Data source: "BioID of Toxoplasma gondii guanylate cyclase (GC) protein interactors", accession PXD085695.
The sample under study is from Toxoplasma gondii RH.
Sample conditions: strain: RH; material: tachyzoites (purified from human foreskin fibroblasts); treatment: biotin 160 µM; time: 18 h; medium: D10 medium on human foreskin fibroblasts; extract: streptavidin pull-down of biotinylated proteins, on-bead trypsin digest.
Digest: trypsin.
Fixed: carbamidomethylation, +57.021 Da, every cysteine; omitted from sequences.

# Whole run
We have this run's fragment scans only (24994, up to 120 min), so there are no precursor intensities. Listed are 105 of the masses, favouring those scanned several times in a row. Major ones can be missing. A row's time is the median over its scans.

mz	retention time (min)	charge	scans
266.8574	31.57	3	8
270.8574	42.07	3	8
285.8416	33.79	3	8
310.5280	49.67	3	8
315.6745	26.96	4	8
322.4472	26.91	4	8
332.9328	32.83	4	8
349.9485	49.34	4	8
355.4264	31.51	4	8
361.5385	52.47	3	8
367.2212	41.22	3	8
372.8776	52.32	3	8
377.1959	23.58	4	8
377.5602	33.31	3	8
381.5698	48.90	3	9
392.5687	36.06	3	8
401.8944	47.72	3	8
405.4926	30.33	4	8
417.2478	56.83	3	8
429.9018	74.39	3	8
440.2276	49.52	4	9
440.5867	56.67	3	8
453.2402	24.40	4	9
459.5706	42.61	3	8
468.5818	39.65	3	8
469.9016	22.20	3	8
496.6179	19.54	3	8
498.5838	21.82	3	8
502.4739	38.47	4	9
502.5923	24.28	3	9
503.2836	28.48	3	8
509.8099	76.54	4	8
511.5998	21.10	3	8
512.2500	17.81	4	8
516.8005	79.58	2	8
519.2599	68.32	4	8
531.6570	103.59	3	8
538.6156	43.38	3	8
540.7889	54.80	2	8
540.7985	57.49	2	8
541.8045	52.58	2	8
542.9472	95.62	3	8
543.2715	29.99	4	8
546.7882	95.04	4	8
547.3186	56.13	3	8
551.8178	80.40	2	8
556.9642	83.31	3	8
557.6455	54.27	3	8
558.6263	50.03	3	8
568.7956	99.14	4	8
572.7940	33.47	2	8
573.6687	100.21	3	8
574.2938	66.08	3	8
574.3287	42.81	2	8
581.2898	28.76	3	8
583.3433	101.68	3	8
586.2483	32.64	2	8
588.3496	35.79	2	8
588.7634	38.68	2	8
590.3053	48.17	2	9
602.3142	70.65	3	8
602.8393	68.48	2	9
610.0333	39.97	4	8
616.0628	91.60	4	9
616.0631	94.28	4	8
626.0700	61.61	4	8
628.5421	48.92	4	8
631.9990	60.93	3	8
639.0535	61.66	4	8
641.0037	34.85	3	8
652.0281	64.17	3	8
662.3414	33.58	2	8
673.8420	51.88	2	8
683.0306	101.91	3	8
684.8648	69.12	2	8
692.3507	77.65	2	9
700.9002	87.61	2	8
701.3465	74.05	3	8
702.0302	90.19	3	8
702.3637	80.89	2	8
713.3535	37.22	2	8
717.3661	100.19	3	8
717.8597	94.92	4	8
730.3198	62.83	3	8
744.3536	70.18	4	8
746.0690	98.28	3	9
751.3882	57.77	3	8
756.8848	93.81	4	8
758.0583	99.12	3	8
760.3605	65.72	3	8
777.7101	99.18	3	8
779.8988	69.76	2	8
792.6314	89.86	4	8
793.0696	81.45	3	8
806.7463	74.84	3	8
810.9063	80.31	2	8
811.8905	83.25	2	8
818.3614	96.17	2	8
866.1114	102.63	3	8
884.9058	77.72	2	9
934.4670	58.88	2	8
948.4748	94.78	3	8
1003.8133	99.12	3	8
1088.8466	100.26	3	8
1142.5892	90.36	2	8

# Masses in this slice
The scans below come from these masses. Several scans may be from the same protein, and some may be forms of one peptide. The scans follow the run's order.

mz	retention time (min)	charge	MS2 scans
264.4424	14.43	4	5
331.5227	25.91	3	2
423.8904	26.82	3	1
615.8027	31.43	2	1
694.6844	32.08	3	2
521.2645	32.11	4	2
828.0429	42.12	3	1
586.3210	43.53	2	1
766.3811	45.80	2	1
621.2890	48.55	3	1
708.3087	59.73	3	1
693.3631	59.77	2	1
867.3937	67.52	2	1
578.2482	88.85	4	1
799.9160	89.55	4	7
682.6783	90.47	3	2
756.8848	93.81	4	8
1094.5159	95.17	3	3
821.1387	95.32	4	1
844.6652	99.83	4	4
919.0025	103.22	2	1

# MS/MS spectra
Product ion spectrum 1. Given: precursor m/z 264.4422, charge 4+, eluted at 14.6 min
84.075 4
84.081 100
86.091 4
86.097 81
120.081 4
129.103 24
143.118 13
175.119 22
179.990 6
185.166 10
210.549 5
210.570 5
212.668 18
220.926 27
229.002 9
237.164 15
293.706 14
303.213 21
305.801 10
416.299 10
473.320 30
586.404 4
Best match: not identified

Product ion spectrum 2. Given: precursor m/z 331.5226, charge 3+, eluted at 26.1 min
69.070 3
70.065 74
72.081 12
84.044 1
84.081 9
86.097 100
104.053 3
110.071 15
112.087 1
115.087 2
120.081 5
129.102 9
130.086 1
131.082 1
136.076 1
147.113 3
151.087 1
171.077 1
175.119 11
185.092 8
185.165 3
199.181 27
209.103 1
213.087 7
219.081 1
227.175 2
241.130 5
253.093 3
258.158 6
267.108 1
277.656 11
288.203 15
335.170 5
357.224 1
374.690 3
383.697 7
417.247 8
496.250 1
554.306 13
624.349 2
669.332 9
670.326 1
Best match: LIPDHEIR (confident, 99%)
Protein: PCI domain-containing protein (BN1205_049050, A0A125YMP6)
Fragment matches: immonium P at 70.065 | immonium E-H2O at 84.044 | immonium L/I at 86.097 | immonium H at 110.071 | immonium R-NH3 at 112.087 | y1 at 175.119 | int. PD-CO at 185.092 | a2 at 199.181 | int. PD at 213.087 | b2 at 227.175 | int. DH at 253.093 | int. HE at 267.108 | y4^2 at 277.656 | y2 at 288.203 | y5^2 at 335.170 | y6-H2O^2 at 374.690 | y6^2 at 383.697 | y3 at 417.247 | y4 at 554.306 | y5 at 669.332

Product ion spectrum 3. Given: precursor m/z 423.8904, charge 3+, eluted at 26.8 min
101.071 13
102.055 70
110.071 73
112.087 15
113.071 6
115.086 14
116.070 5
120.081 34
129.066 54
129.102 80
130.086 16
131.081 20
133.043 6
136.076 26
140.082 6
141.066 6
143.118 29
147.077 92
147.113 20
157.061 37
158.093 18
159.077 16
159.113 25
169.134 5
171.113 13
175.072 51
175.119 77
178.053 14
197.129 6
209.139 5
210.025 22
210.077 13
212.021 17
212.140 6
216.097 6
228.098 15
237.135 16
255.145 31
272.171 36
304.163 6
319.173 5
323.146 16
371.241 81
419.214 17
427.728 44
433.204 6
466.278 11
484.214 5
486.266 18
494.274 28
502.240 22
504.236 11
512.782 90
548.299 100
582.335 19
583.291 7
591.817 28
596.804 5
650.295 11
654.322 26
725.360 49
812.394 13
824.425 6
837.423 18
Best match: SSAGLPRDDVPR (confident, 99%)
Protein: Acetyltransferase domain-containing protein (BN1205_106760, A0A0F7V612)
Fragment matches: int. AG-CO at 101.071 | immonium R-NH3 at 112.087 | int. AG at 129.066 | int. SA-CO at 131.081 | int. SA-H2O at 141.066 | int. GL-CO at 143.118 | a2 at 147.077 | b2-H2O at 157.061 | y1-NH3 at 158.093 | int. SA at 159.077 | int. VP-CO at 169.134 | int. GL at 171.113 | b2 at 175.072 | y1 at 175.119 | int. VP at 197.129 | int. SAG at 216.097 | b3-H2O at 228.098 | y2-NH3 at 255.145 | y2 at 272.171 | y3 at 371.241 | y7-NH3^2 at 419.214 | y7^2 at 427.728 | int. PRDD at 484.214 | y4 at 486.266 | y9^2 at 512.782 | y10^2 at 548.299 | y11^2 at 591.817 | y7-NH3 at 837.423

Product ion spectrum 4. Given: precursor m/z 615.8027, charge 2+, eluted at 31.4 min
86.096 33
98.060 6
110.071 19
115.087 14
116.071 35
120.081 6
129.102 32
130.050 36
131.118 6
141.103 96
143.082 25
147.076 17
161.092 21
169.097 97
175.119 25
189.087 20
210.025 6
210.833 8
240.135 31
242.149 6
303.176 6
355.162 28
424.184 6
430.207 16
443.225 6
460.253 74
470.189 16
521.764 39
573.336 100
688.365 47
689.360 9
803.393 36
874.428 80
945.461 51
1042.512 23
Best match: STPAADDLPTSR (confident, 99%)
Protein: M16 family peptidase, putative (BN1205_017120, A0A0F7UYU2)
Fragment matches: immonium L/I at 86.096 | int. AA-CO at 115.087 | int. PA-CO at 141.103 | int. AA at 143.082 | a2 at 161.092 | int. PA at 169.097 | y1 at 175.119 | b2 at 189.087 | int. PAA at 240.135 | int. PAAD at 355.162 | y4-NH3 at 443.225 | y4 at 460.253 | int. PAADD at 470.189 | y10^2 at 521.764 | y5 at 573.336 | y6 at 688.365 | y7 at 803.393 | y8 at 874.428 | y9 at 945.461 | y10 at 1042.512

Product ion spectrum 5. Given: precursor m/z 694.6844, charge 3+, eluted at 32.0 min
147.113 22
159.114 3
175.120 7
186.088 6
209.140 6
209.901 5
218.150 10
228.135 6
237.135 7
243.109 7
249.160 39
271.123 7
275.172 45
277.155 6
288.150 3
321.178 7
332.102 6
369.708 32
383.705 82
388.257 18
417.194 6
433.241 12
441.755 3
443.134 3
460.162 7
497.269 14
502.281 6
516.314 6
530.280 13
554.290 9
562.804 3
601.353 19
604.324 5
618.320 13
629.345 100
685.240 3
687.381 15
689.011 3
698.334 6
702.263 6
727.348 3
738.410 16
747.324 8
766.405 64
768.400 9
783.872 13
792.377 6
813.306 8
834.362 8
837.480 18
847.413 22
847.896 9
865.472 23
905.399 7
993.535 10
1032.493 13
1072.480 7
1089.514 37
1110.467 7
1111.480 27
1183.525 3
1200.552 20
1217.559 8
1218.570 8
Best match: MREIVHVQGGQCGNQIGAK (confident, 99%)
Protein: Tubulin beta chain (P10878)
Fragment matches: y1 at 147.113 | int. QG at 186.088 | int. VH-CO at 209.140 | y2 at 218.150 | int. VQ at 228.135 | int. VH at 237.135 | int. NQ at 243.109 | b2-NH3 at 271.123 | y3 at 275.172 | b2 at 288.150 | int. CGN at 332.102 | b6^2 at 383.705 | y4 at 388.257 | b3 at 417.194 | b7^2 at 433.241 | int. QCGN at 460.162 | b8^2 at 497.269 | a4 at 502.281 | y5 at 516.314 | b4 at 530.280 | b10^2 at 554.290 | a5 at 601.353 | b11^2 at 618.320 | b5 at 629.345 | y7 at 687.381 | p-NH3^3 at 689.011 | b12^2 at 698.334 | y14^2 at 727.348 | a6 at 738.410 | b6 at 766.405 | b14^2 at 783.872 | a7 at 837.480 | y8 at 847.413 | b15^2 at 847.896 | b7 at 865.472 | b8 at 993.535 | y10 at 1032.493 | y11-NH3 at 1072.480 | y11 at 1089.514 | y12-NH3 at 1200.552

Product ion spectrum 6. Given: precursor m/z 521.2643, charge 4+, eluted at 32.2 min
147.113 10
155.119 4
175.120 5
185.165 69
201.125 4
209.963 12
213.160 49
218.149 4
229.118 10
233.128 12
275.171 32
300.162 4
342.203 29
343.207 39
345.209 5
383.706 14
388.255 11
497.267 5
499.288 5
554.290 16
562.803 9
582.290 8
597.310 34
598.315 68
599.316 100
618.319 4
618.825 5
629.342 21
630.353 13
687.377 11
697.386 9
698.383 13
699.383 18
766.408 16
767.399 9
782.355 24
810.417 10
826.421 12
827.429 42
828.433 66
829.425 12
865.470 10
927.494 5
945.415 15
Same neutral mass as scan 5, at another charge and at about the same time. The peaks in common include scan 5's b8^2, b10^2, b11^2, y1, y2, y3, y4 and y7.
Best match: MREIVHVQGGQCGNQIGAK (confident, 99%)
Protein: Tubulin beta chain (P10878)
Fragment matches: y1 at 147.113 | y2-NH3 at 201.125 | y2 at 218.149 | y3 at 275.171 | int. EIV at 342.203 | b6^2 at 383.706 | y4 at 388.255 | b8^2 at 497.267 | y5-NH3 at 499.288 | b10^2 at 554.290 | b11^2 at 618.319 | b11^2 M+1 at 618.825 | b5 at 629.342 | y6 at 630.353 | y7 at 687.377 | b6 at 766.408 | b7 at 865.470

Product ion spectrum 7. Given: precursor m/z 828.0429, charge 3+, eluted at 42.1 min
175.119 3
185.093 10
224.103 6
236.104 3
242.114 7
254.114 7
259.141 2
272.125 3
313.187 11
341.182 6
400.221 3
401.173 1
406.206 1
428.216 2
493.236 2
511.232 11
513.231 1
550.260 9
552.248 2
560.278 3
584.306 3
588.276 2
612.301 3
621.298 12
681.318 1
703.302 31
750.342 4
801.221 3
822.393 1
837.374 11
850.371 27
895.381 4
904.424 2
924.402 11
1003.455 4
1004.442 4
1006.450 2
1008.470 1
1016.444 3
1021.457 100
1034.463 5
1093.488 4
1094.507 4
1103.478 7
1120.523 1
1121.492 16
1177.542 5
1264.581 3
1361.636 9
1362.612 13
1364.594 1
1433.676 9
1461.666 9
Best match: SGRDTADFPSSPSGVPSSEAGSSGSR (confident, 99%)
Protein: TDC1 (TGVEG_244370, V4YTV2)
Fragment matches: y1 at 175.119 | int. PS at 185.093 | int. PSG-H2O at 224.103 | int. PSG at 242.114 | int. PSS-H2O at 254.114 | int. PSS at 272.125 | int. PSGV at 341.182 | y4 at 406.206 | y5 at 493.236 | y11^2 at 511.232 | int. PSSPSG at 513.231 | y6 at 550.260 | b11-H2O^2 at 552.248 | a6 at 560.278 | b6 at 588.276 | y7 at 621.298 | y15^2 at 681.318 | b7 at 703.302 | y8 at 750.342 | y9 at 837.374 | b8 at 850.371 | y10 at 924.402 | y11-H2O at 1003.455 | y11-NH3 at 1004.442 | b10-H2O at 1016.444 | y11 at 1021.457 | b10 at 1034.463 | a11 at 1093.488 | b11-H2O at 1103.478 | y12 at 1120.523 | b11 at 1121.492 | y13 at 1177.542 | y14 at 1264.581 | y15 at 1361.636 | a15 at 1433.676 | b15 at 1461.666

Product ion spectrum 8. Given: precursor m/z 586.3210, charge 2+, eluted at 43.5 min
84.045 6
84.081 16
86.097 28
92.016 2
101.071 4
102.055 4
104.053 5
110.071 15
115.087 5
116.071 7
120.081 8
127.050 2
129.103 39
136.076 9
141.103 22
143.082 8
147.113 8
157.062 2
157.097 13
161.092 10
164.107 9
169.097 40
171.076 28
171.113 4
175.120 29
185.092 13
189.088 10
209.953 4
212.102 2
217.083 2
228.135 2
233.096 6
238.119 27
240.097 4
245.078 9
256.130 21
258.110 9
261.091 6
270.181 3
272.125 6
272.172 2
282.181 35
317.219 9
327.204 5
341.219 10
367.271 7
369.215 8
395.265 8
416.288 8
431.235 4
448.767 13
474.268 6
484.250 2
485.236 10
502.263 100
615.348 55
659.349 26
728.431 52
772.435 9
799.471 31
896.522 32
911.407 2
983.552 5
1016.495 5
Best match: TSSPALLPTER (confident, 99%)
Protein: M16 family peptidase, putative (BN1205_017120, A0A0F7UYU2)
Fragment matches: immonium E-H2O at 84.045 | immonium L/I at 86.097 | immonium E at 102.055 | int. PA-CO at 141.103 | int. SP-CO at 157.097 | a2 at 161.092 | int. PA at 169.097 | b2-H2O at 171.076 | y1 at 175.120 | int. SP at 185.092 | b2 at 189.088 | int. SPA-H2O at 238.119 | int. SPA at 256.130 | b3-H2O at 258.110 | int. SSP at 272.125 | int. PAL at 282.181 | int. SPAL at 369.215 | int. PALL at 395.265 | y8^2 at 448.767 | y4-H2O at 484.250 | y4-NH3 at 485.236 | y4 at 502.263 | y5 at 615.348 | y6 at 728.431 | y7 at 799.471 | y8 at 896.522 | y9 at 983.552

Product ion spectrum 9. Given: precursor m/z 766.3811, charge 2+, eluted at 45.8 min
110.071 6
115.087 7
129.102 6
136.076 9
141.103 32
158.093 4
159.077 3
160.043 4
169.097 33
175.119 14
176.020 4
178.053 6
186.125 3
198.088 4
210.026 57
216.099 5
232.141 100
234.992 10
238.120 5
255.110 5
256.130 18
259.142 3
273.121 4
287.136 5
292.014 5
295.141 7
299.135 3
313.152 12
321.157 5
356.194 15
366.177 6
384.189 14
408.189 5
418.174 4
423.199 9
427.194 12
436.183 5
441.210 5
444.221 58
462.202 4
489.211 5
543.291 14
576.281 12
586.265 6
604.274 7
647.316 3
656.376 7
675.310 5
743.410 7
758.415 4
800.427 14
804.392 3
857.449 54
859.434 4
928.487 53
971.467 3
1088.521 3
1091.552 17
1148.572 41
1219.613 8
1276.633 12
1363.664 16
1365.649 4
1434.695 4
Best match: PASGAGYAGGSIVPDGR (confident, 99%)
Protein: Vacuolar iron transporter (VIT, B9Q1V7)
Fragment matches: immonium Y at 136.076 | a2 at 141.103 | y1-NH3 at 158.093 | int. AS at 159.077 | b2 at 169.097 | y1 at 175.119 | int. ASG-H2O at 198.088 | int. ASG at 216.099 | y2 at 232.141 | b3-H2O at 238.120 | b3 at 256.130 | int. SGAG at 273.121 | int. ASGA at 287.136 | b4-H2O at 295.141 | b4 at 313.152 | a5 at 356.194 | b5-H2O at 366.177 | b5 at 384.189 | b6-H2O at 423.199 | y4-NH3 at 427.194 | b6 at 441.210 | y4 at 444.221 | y5 at 543.291 | a7 at 576.281 | b7-H2O at 586.265 | b7 at 604.274 | a8 at 647.316 | y6 at 656.376 | b8 at 675.310 | y7 at 743.410 | y8 at 800.427 | y9 at 857.449 | y10 at 928.487 | b12-H2O at 971.467 | y11 at 1091.552 | y12 at 1148.572 | y13 at 1219.613 | y14 at 1276.633 | y15 at 1363.664 | y16 at 1434.695

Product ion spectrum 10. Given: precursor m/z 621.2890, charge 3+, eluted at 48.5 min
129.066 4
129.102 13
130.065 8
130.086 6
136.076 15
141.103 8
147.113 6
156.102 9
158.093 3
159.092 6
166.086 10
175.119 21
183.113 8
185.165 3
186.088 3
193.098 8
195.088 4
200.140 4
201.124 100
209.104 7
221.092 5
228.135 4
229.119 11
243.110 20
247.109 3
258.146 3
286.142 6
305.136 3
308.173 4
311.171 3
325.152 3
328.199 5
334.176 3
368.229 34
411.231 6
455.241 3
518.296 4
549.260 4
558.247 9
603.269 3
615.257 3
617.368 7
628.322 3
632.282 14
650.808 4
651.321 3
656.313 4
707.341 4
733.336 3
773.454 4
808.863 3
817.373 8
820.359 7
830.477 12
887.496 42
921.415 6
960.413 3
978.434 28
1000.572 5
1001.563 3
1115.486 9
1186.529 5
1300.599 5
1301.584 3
Best match: DIGYINAHGTSTPMNDR (confident, 99%)
Protein: Nodulation protein E (BN1205_014190, A0A0F7UNF6)
Fragment matches: immonium Y at 136.076 | y1-NH3 at 158.093 | y1 at 175.119 | int. NA at 186.088 | int. GY-CO at 193.098 | int. HG at 195.088 | int. IN-CO at 200.140 | a2 at 201.124 | int. AH at 209.104 | int. GY at 221.092 | int. IN at 228.135 | b2 at 229.119 | a3 at 258.146 | b3 at 286.142 | int. IGY at 334.176 | y10^2 at 558.247 | y5-NH3 at 615.257 | y5 at 632.282 | y13^2 at 707.341 | y6 at 733.336 | y15-NH3^2 at 808.863 | y15^2 at 817.373 | y7 at 820.359 | y8 at 921.415 | y9-H2O at 960.413 | y9 at 978.434 | y10 at 1115.486 | y11 at 1186.529

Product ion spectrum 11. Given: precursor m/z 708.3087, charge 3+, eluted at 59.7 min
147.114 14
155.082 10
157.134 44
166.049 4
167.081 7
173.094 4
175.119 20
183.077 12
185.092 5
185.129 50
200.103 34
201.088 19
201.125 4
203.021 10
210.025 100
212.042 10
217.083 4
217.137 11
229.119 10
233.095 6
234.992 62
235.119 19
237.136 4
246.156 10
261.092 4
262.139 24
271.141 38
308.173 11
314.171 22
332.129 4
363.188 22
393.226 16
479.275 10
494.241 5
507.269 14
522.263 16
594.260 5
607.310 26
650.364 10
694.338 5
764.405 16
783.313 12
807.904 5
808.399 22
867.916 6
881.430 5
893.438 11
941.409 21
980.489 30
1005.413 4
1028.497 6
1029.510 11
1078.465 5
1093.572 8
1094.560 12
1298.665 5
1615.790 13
Best match: IAEMLDEQDHSCSPFTDK (confident, 99%)
Protein: TDC1 (TGVEG_244370, V4YTV2)
Fragment matches: y1 at 147.114 | a2 at 157.134 | y3-H2O^2 at 173.094 | b2 at 185.129 | y2 at 262.139 | b3 at 314.171 | int. AEM at 332.129 | y3 at 363.188 | y5 at 607.310 | y6 at 694.338 | y13^2 at 783.313 | y8 at 941.409 | y17^2 at 1005.413 | y9 at 1078.465

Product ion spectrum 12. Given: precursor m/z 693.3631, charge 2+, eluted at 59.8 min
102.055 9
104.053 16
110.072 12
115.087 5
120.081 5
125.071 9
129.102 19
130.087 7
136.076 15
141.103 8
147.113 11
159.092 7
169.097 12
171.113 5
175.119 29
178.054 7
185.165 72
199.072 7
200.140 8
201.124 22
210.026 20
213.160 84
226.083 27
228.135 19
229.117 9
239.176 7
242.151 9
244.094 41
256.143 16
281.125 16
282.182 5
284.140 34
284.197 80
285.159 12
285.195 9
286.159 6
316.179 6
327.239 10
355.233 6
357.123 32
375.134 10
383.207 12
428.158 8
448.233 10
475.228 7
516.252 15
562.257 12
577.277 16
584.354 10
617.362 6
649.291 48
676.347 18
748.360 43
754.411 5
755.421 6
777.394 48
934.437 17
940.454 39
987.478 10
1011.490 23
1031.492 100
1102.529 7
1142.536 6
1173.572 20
Best match: LVAAPWVSSGGGER (confident, 99%)
Protein: PCI domain-containing protein (BN1205_049050, A0A125YMP6)
Fragment matches: immonium E at 102.055 | int. AP-CO at 141.103 | immonium W at 159.092 | int. AP at 169.097 | int. VA at 171.113 | y1 at 175.119 | a2 at 185.165 | b2 at 213.160 | int. GGE-H2O at 226.083 | int. VAA at 242.151 | int. GGE at 244.094 | int. PW-CO at 256.143 | int. PW at 284.140 | b3 at 284.197 | a4 at 327.239 | b4 at 355.233 | int. PWV at 383.207 | y5 at 475.228 | y10^2 at 516.252 | y6 at 562.257 | y7 at 649.291 | y8 at 748.360 | y9 at 934.437 | y10 at 1031.492 | y11 at 1102.529 | y12 at 1173.572

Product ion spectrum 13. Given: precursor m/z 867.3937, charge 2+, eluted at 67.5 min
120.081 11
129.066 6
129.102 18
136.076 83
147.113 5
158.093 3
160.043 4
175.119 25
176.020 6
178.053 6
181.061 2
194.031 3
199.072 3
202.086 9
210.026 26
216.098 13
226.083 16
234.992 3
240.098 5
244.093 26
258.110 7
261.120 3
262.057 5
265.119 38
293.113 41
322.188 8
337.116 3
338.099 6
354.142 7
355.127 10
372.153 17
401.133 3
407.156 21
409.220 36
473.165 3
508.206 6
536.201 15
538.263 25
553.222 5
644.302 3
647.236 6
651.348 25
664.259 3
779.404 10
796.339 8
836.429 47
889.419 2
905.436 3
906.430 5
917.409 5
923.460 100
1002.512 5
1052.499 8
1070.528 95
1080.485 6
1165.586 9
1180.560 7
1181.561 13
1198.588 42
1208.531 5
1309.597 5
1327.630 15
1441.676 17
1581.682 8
Best match: YENEQFSGQLESFR (confident, 99%)
Protein: Uncharacterized protein (BN1205_046150, B9PUD6)
Fragment matches: immonium F at 120.081 | immonium Y at 136.076 | y1-NH3 at 158.093 | y1 at 175.119 | int. EN-CO at 216.098 | int. EN-H2O at 226.083 | int. EQ-H2O at 240.098 | int. EN at 244.093 | int. EQ at 258.110 | a2 at 265.119 | b2 at 293.113 | y2 at 322.188 | int. NEQ-H2O at 354.142 | int. NEQ at 372.153 | b3 at 407.156 | y3 at 409.220 | a4 at 508.206 | b4 at 536.201 | y4 at 538.263 | b5-NH3 at 647.236 | y5 at 651.348 | b5 at 664.259 | y6 at 779.404 | y7 at 836.429 | y8-NH3 at 906.430 | y8 at 923.460 | y9 at 1070.528 | y10-NH3 at 1181.561 | y10 at 1198.588 | y11 at 1327.630 | y12 at 1441.676

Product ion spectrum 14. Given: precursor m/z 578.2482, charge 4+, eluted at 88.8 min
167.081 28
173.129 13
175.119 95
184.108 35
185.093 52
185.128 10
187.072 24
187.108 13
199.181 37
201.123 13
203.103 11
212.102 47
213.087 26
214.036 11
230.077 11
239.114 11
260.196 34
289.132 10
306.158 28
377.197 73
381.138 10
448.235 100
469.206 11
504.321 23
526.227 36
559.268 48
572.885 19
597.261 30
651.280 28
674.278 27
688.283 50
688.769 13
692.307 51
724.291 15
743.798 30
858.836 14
Best match: unassigned

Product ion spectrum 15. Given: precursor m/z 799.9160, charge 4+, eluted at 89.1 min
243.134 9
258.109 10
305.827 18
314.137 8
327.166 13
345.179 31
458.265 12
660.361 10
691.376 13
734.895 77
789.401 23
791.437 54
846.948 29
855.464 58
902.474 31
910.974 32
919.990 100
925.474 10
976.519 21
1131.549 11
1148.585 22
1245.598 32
Best match: not identified

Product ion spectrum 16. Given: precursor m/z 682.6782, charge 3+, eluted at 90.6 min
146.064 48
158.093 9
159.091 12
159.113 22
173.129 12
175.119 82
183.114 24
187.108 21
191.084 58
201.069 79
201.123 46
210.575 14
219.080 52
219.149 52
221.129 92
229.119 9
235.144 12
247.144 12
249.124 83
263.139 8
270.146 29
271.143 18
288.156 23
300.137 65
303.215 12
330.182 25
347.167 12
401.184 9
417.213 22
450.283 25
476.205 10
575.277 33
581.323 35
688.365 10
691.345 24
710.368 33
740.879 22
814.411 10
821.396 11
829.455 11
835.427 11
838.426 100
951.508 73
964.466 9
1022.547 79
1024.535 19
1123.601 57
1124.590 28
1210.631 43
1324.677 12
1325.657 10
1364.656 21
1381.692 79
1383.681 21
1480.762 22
Best match: MSVTFVGNSTAIQEMFKR (confident, 99%)
Protein: Tubulin beta chain (P10878)
Fragment matches: y1-NH3 at 158.093 | int. SV-CO at 159.113 | int. VT-CO at 173.129 | y1 at 175.119 | int. VT-H2O at 183.114 | int. SV at 187.108 | a2 at 191.084 | b2-H2O at 201.069 | int. VT at 201.123 | b2 at 219.080 | int. FV-CO at 219.149 | int. TF-CO at 221.129 | int. FV at 247.144 | int. TF at 249.124 | int. SVT-H2O at 270.146 | int. VGN at 271.143 | int. SVT at 288.156 | b3-H2O at 300.137 | y2 at 303.215 | b4-H2O at 401.184 | y3 at 450.283 | y4 at 581.323 | y12^2 at 691.345 | y5 at 710.368 | y13^2 at 740.879 | y14^2 at 814.411 | y6-NH3 at 821.396 | y6 at 838.426 | y7 at 951.508 | y8 at 1022.547 | y9 at 1123.601 | y10 at 1210.631 | y11 at 1324.677 | y12-NH3 at 1364.656 | y12 at 1381.692 | y13 at 1480.762

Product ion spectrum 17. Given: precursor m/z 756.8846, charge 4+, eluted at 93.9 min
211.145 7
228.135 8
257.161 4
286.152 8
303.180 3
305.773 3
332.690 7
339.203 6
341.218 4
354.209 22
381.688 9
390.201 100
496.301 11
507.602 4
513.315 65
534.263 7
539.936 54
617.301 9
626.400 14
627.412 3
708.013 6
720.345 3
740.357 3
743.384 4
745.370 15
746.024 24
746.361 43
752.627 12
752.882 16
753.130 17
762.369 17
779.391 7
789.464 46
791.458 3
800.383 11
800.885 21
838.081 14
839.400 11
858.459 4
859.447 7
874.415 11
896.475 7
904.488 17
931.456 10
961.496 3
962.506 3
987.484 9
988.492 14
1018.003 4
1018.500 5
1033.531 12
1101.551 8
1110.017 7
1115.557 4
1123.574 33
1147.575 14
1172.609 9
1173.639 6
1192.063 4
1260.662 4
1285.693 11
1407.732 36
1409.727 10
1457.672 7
Best match: no confident match

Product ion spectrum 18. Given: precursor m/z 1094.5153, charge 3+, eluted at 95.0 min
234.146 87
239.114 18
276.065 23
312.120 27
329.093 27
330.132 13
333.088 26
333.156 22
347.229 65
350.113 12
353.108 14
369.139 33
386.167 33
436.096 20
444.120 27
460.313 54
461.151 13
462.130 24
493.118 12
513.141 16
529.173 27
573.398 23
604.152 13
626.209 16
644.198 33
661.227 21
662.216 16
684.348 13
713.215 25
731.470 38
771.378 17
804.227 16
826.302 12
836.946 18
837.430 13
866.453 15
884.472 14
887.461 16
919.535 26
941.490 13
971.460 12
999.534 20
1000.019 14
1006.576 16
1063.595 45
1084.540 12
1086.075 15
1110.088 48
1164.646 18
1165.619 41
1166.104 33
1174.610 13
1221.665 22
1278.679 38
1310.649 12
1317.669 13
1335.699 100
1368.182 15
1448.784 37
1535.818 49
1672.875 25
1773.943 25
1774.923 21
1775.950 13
Best match: EAEGCDCLQGFQITHSLGGGTGSGMGTLLISK (confident, 99%)
Protein: Tubulin beta chain (P10878)
Fragment matches: y2 at 234.146 | int. TH at 239.114 | int. CD at 276.065 | b3-H2O at 312.120 | b3 at 330.132 | int. GCD at 333.088 | int. QGF at 333.156 | y3 at 347.229 | b4-H2O at 369.139 | int. CDC at 436.096 | y4 at 460.313 | int. EGCD at 462.130 | int. GCDC at 493.118 | b5-H2O at 529.173 | y5 at 573.398 | b6-H2O at 644.198 | b6 at 662.216 | y7 at 731.470 | b7-H2O at 804.227 | y18^2 at 836.946 | y19^2 at 887.461 | y9 at 919.535 | y21-NH3^2 at 999.534 | y10 at 1006.576 | y11 at 1063.595 | y23^2 at 1110.088 | y12 at 1164.646 | y24-NH3^2 at 1165.619 | y13 at 1221.665 | y14 at 1278.679 | y26^2 at 1310.649 | y15-H2O at 1317.669 | y15 at 1335.699 | y27^2 at 1368.182 | y16 at 1448.784 | y17 at 1535.818 | y18 at 1672.875 | y19 at 1773.943

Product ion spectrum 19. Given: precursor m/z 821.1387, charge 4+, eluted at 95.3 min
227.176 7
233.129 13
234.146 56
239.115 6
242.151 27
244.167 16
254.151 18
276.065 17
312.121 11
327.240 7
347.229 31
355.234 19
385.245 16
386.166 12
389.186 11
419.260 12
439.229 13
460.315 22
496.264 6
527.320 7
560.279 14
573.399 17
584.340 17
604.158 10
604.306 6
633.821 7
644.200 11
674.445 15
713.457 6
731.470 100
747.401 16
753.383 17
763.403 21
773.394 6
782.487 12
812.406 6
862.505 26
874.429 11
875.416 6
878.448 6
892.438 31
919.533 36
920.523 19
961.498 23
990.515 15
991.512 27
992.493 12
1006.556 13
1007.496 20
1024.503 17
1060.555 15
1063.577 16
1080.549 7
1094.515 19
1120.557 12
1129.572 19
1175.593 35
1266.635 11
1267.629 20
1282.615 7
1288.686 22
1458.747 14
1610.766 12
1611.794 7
The same neutral mass as scan 18, at another charge and at about the same time. Shared peaks include that scan's y2, y3, y4, y5, y7, y9, y10 and y11.
Best match: EAEGCDCLQGFQITHSLGGGTGSGMGTLLISK (probable, 90%)
Protein: Tubulin beta chain (P10878)
Fragment matches: y2 at 234.146 | b3-H2O at 312.121 | y3 at 347.229 | int. GTLL at 385.245 | int. ITHS at 439.229 | y4 at 460.315 | y5 at 573.399 | b6-H2O at 644.200 | y6 at 674.445 | y7-H2O at 713.457 | y7 at 731.470 | y8 at 862.505 | y19-H2O^2 at 878.448 | y9 at 919.533 | y10 at 1006.556 | y11 at 1063.577 | p^3 at 1094.515

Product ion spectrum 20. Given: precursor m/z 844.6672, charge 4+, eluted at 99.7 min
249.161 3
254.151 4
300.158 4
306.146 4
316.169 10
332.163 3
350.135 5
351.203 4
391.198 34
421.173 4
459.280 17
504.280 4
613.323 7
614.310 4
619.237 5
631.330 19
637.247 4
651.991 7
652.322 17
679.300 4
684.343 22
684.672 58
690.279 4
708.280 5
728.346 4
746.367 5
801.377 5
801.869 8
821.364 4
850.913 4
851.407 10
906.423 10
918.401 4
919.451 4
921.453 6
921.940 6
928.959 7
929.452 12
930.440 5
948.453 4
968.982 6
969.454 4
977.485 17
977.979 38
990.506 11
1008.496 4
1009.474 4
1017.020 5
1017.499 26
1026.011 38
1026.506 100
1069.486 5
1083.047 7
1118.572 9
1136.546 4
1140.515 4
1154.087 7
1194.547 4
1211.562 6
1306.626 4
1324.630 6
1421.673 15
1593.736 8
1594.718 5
Best match: no confident match
A peptide near this m/z would explain some peaks: NLYLSAEDYAALPPGVVSGHFEEAVNGDQRR [z=4] - b3 at 391.198 | y3 at 459.280 | b4 at 504.280 | y5 at 631.330 | b8 at 906.423 | b9 at 1069.486 | b10 at 1140.515 | b11 at 1211.562

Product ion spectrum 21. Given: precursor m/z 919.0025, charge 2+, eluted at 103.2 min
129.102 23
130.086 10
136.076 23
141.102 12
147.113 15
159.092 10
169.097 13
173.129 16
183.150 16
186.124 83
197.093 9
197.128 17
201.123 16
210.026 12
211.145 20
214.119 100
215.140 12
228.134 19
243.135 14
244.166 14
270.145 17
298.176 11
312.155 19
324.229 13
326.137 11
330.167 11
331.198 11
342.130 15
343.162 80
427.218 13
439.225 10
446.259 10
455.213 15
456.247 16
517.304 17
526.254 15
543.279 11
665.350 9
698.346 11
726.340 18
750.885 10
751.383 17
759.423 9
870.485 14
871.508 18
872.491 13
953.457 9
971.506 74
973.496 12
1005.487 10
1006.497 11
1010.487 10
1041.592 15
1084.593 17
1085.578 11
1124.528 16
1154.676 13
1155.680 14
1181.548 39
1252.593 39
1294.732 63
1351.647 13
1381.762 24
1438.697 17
Best match: NVELSPLLPDEIAAEVK (confident, 99%)
Protein: Nucleolar protein NOP5, putative (BN1205_043760, B9QF67)
Fragment matches: y1-H2O at 129.102 | y1-NH3 at 130.086 | y1 at 147.113 | int. LS-CO at 173.129 | int. PL-CO at 183.150 | a2 at 186.124 | b2-NH3 at 197.093 | int. LS at 201.123 | int. PL at 211.145 | b2 at 214.119 | int. EL-CO at 215.140 | int. EL at 243.135 | int. LSP at 298.176 | int. ELS-H2O at 312.155 | int. PLL at 324.229 | b3-NH3 at 326.137 | int. ELS at 330.167 | int. PDE at 342.130 | b3 at 343.162 | int. ELSP at 427.218 | b4-NH3 at 439.225 | y4 at 446.259 | int. LPDE at 455.213 | b4 at 456.247 | y5 at 517.304 | b5-NH3 at 526.254 | b5 at 543.279 | int. PLLPDE at 665.350 | y7 at 759.423 | y9 at 971.506 | y10 at 1084.593 | y12 at 1294.732 | y13 at 1381.762

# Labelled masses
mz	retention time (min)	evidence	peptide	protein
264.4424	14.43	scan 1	unassigned	-
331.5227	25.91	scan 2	LIPDHEIR	PCI domain-containing protein (A0A125YMP6)
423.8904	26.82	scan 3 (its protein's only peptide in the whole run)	SSAGLPRDDVPR	Acetyltransferase domain-containing protein (A0A0F7V612) (rests on one peptide)
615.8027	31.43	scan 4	STPAADDLPTSR	M16 family peptidase, putative (A0A0F7UYU2)
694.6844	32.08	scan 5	MREIVHVQGGQCGNQIGAK	Tubulin beta chain (P10878)
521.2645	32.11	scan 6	MREIVHVQGGQCGNQIGAK	Tubulin beta chain (P10878)
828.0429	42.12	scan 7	SGRDTADFPSSPSGVPSSEAGSSGSR	TDC1 (V4YTV2)
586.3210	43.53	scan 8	TSSPALLPTER	M16 family peptidase, putative (A0A0F7UYU2)
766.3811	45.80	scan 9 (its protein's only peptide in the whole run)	PASGAGYAGGSIVPDGR	VIT (rests on one peptide)
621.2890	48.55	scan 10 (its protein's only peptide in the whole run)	DIGYINAHGTSTPMNDR	Nodulation protein E (A0A0F7UNF6) (rests on one peptide)
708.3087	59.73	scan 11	IAEMLDEQDHSCSPFTDK	TDC1 (V4YTV2)
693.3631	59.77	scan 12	LVAAPWVSSGGGER	PCI domain-containing protein (A0A125YMP6)
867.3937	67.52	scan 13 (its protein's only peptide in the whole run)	YENEQFSGQLESFR	Uncharacterized protein (B9PUD6) (rests on one peptide)
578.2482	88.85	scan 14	unassigned	-
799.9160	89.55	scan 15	unassigned	-
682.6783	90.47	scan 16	MSVTFVGNSTAIQEMFKR	Tubulin beta chain (P10878)
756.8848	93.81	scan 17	unassigned	-
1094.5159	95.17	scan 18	EAEGCDCLQGFQITHSLGGGTGSGMGTLLISK	Tubulin beta chain (P10878)
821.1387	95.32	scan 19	EAEGCDCLQGFQITHSLGGGTGSGMGTLLISK	Tubulin beta chain (P10878)
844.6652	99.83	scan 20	unassigned	-
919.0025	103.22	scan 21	NVELSPLLPDEIAAEVK	Nucleolar protein NOP5, putative (B9QF67)

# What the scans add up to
- Scans 2 and 12: 2 peptides of PCI domain-containing protein (BN1205_049050, A0A125YMP6). These scans cover residues 25-38 and 71-78 of its 465 residues.
- Scans 4 and 8: 2 peptides of M16 family peptidase, putative (BN1205_017120, A0A0F7UYU2). These scans cover residues 1119-1130 and 1164-1174 of its 1620 residues.
- Scans 5, 6, 16, 18 and 19: 3 peptides of Tubulin beta chain (P10878). These scans cover residues 1-19, 123-154 and 363-380 of its 449 residues.
- Scans 7 and 11: 2 peptides of TDC1 (TGVEG_244370, V4YTV2). These scans cover residues 87-112 and 558-575 of its 584 residues.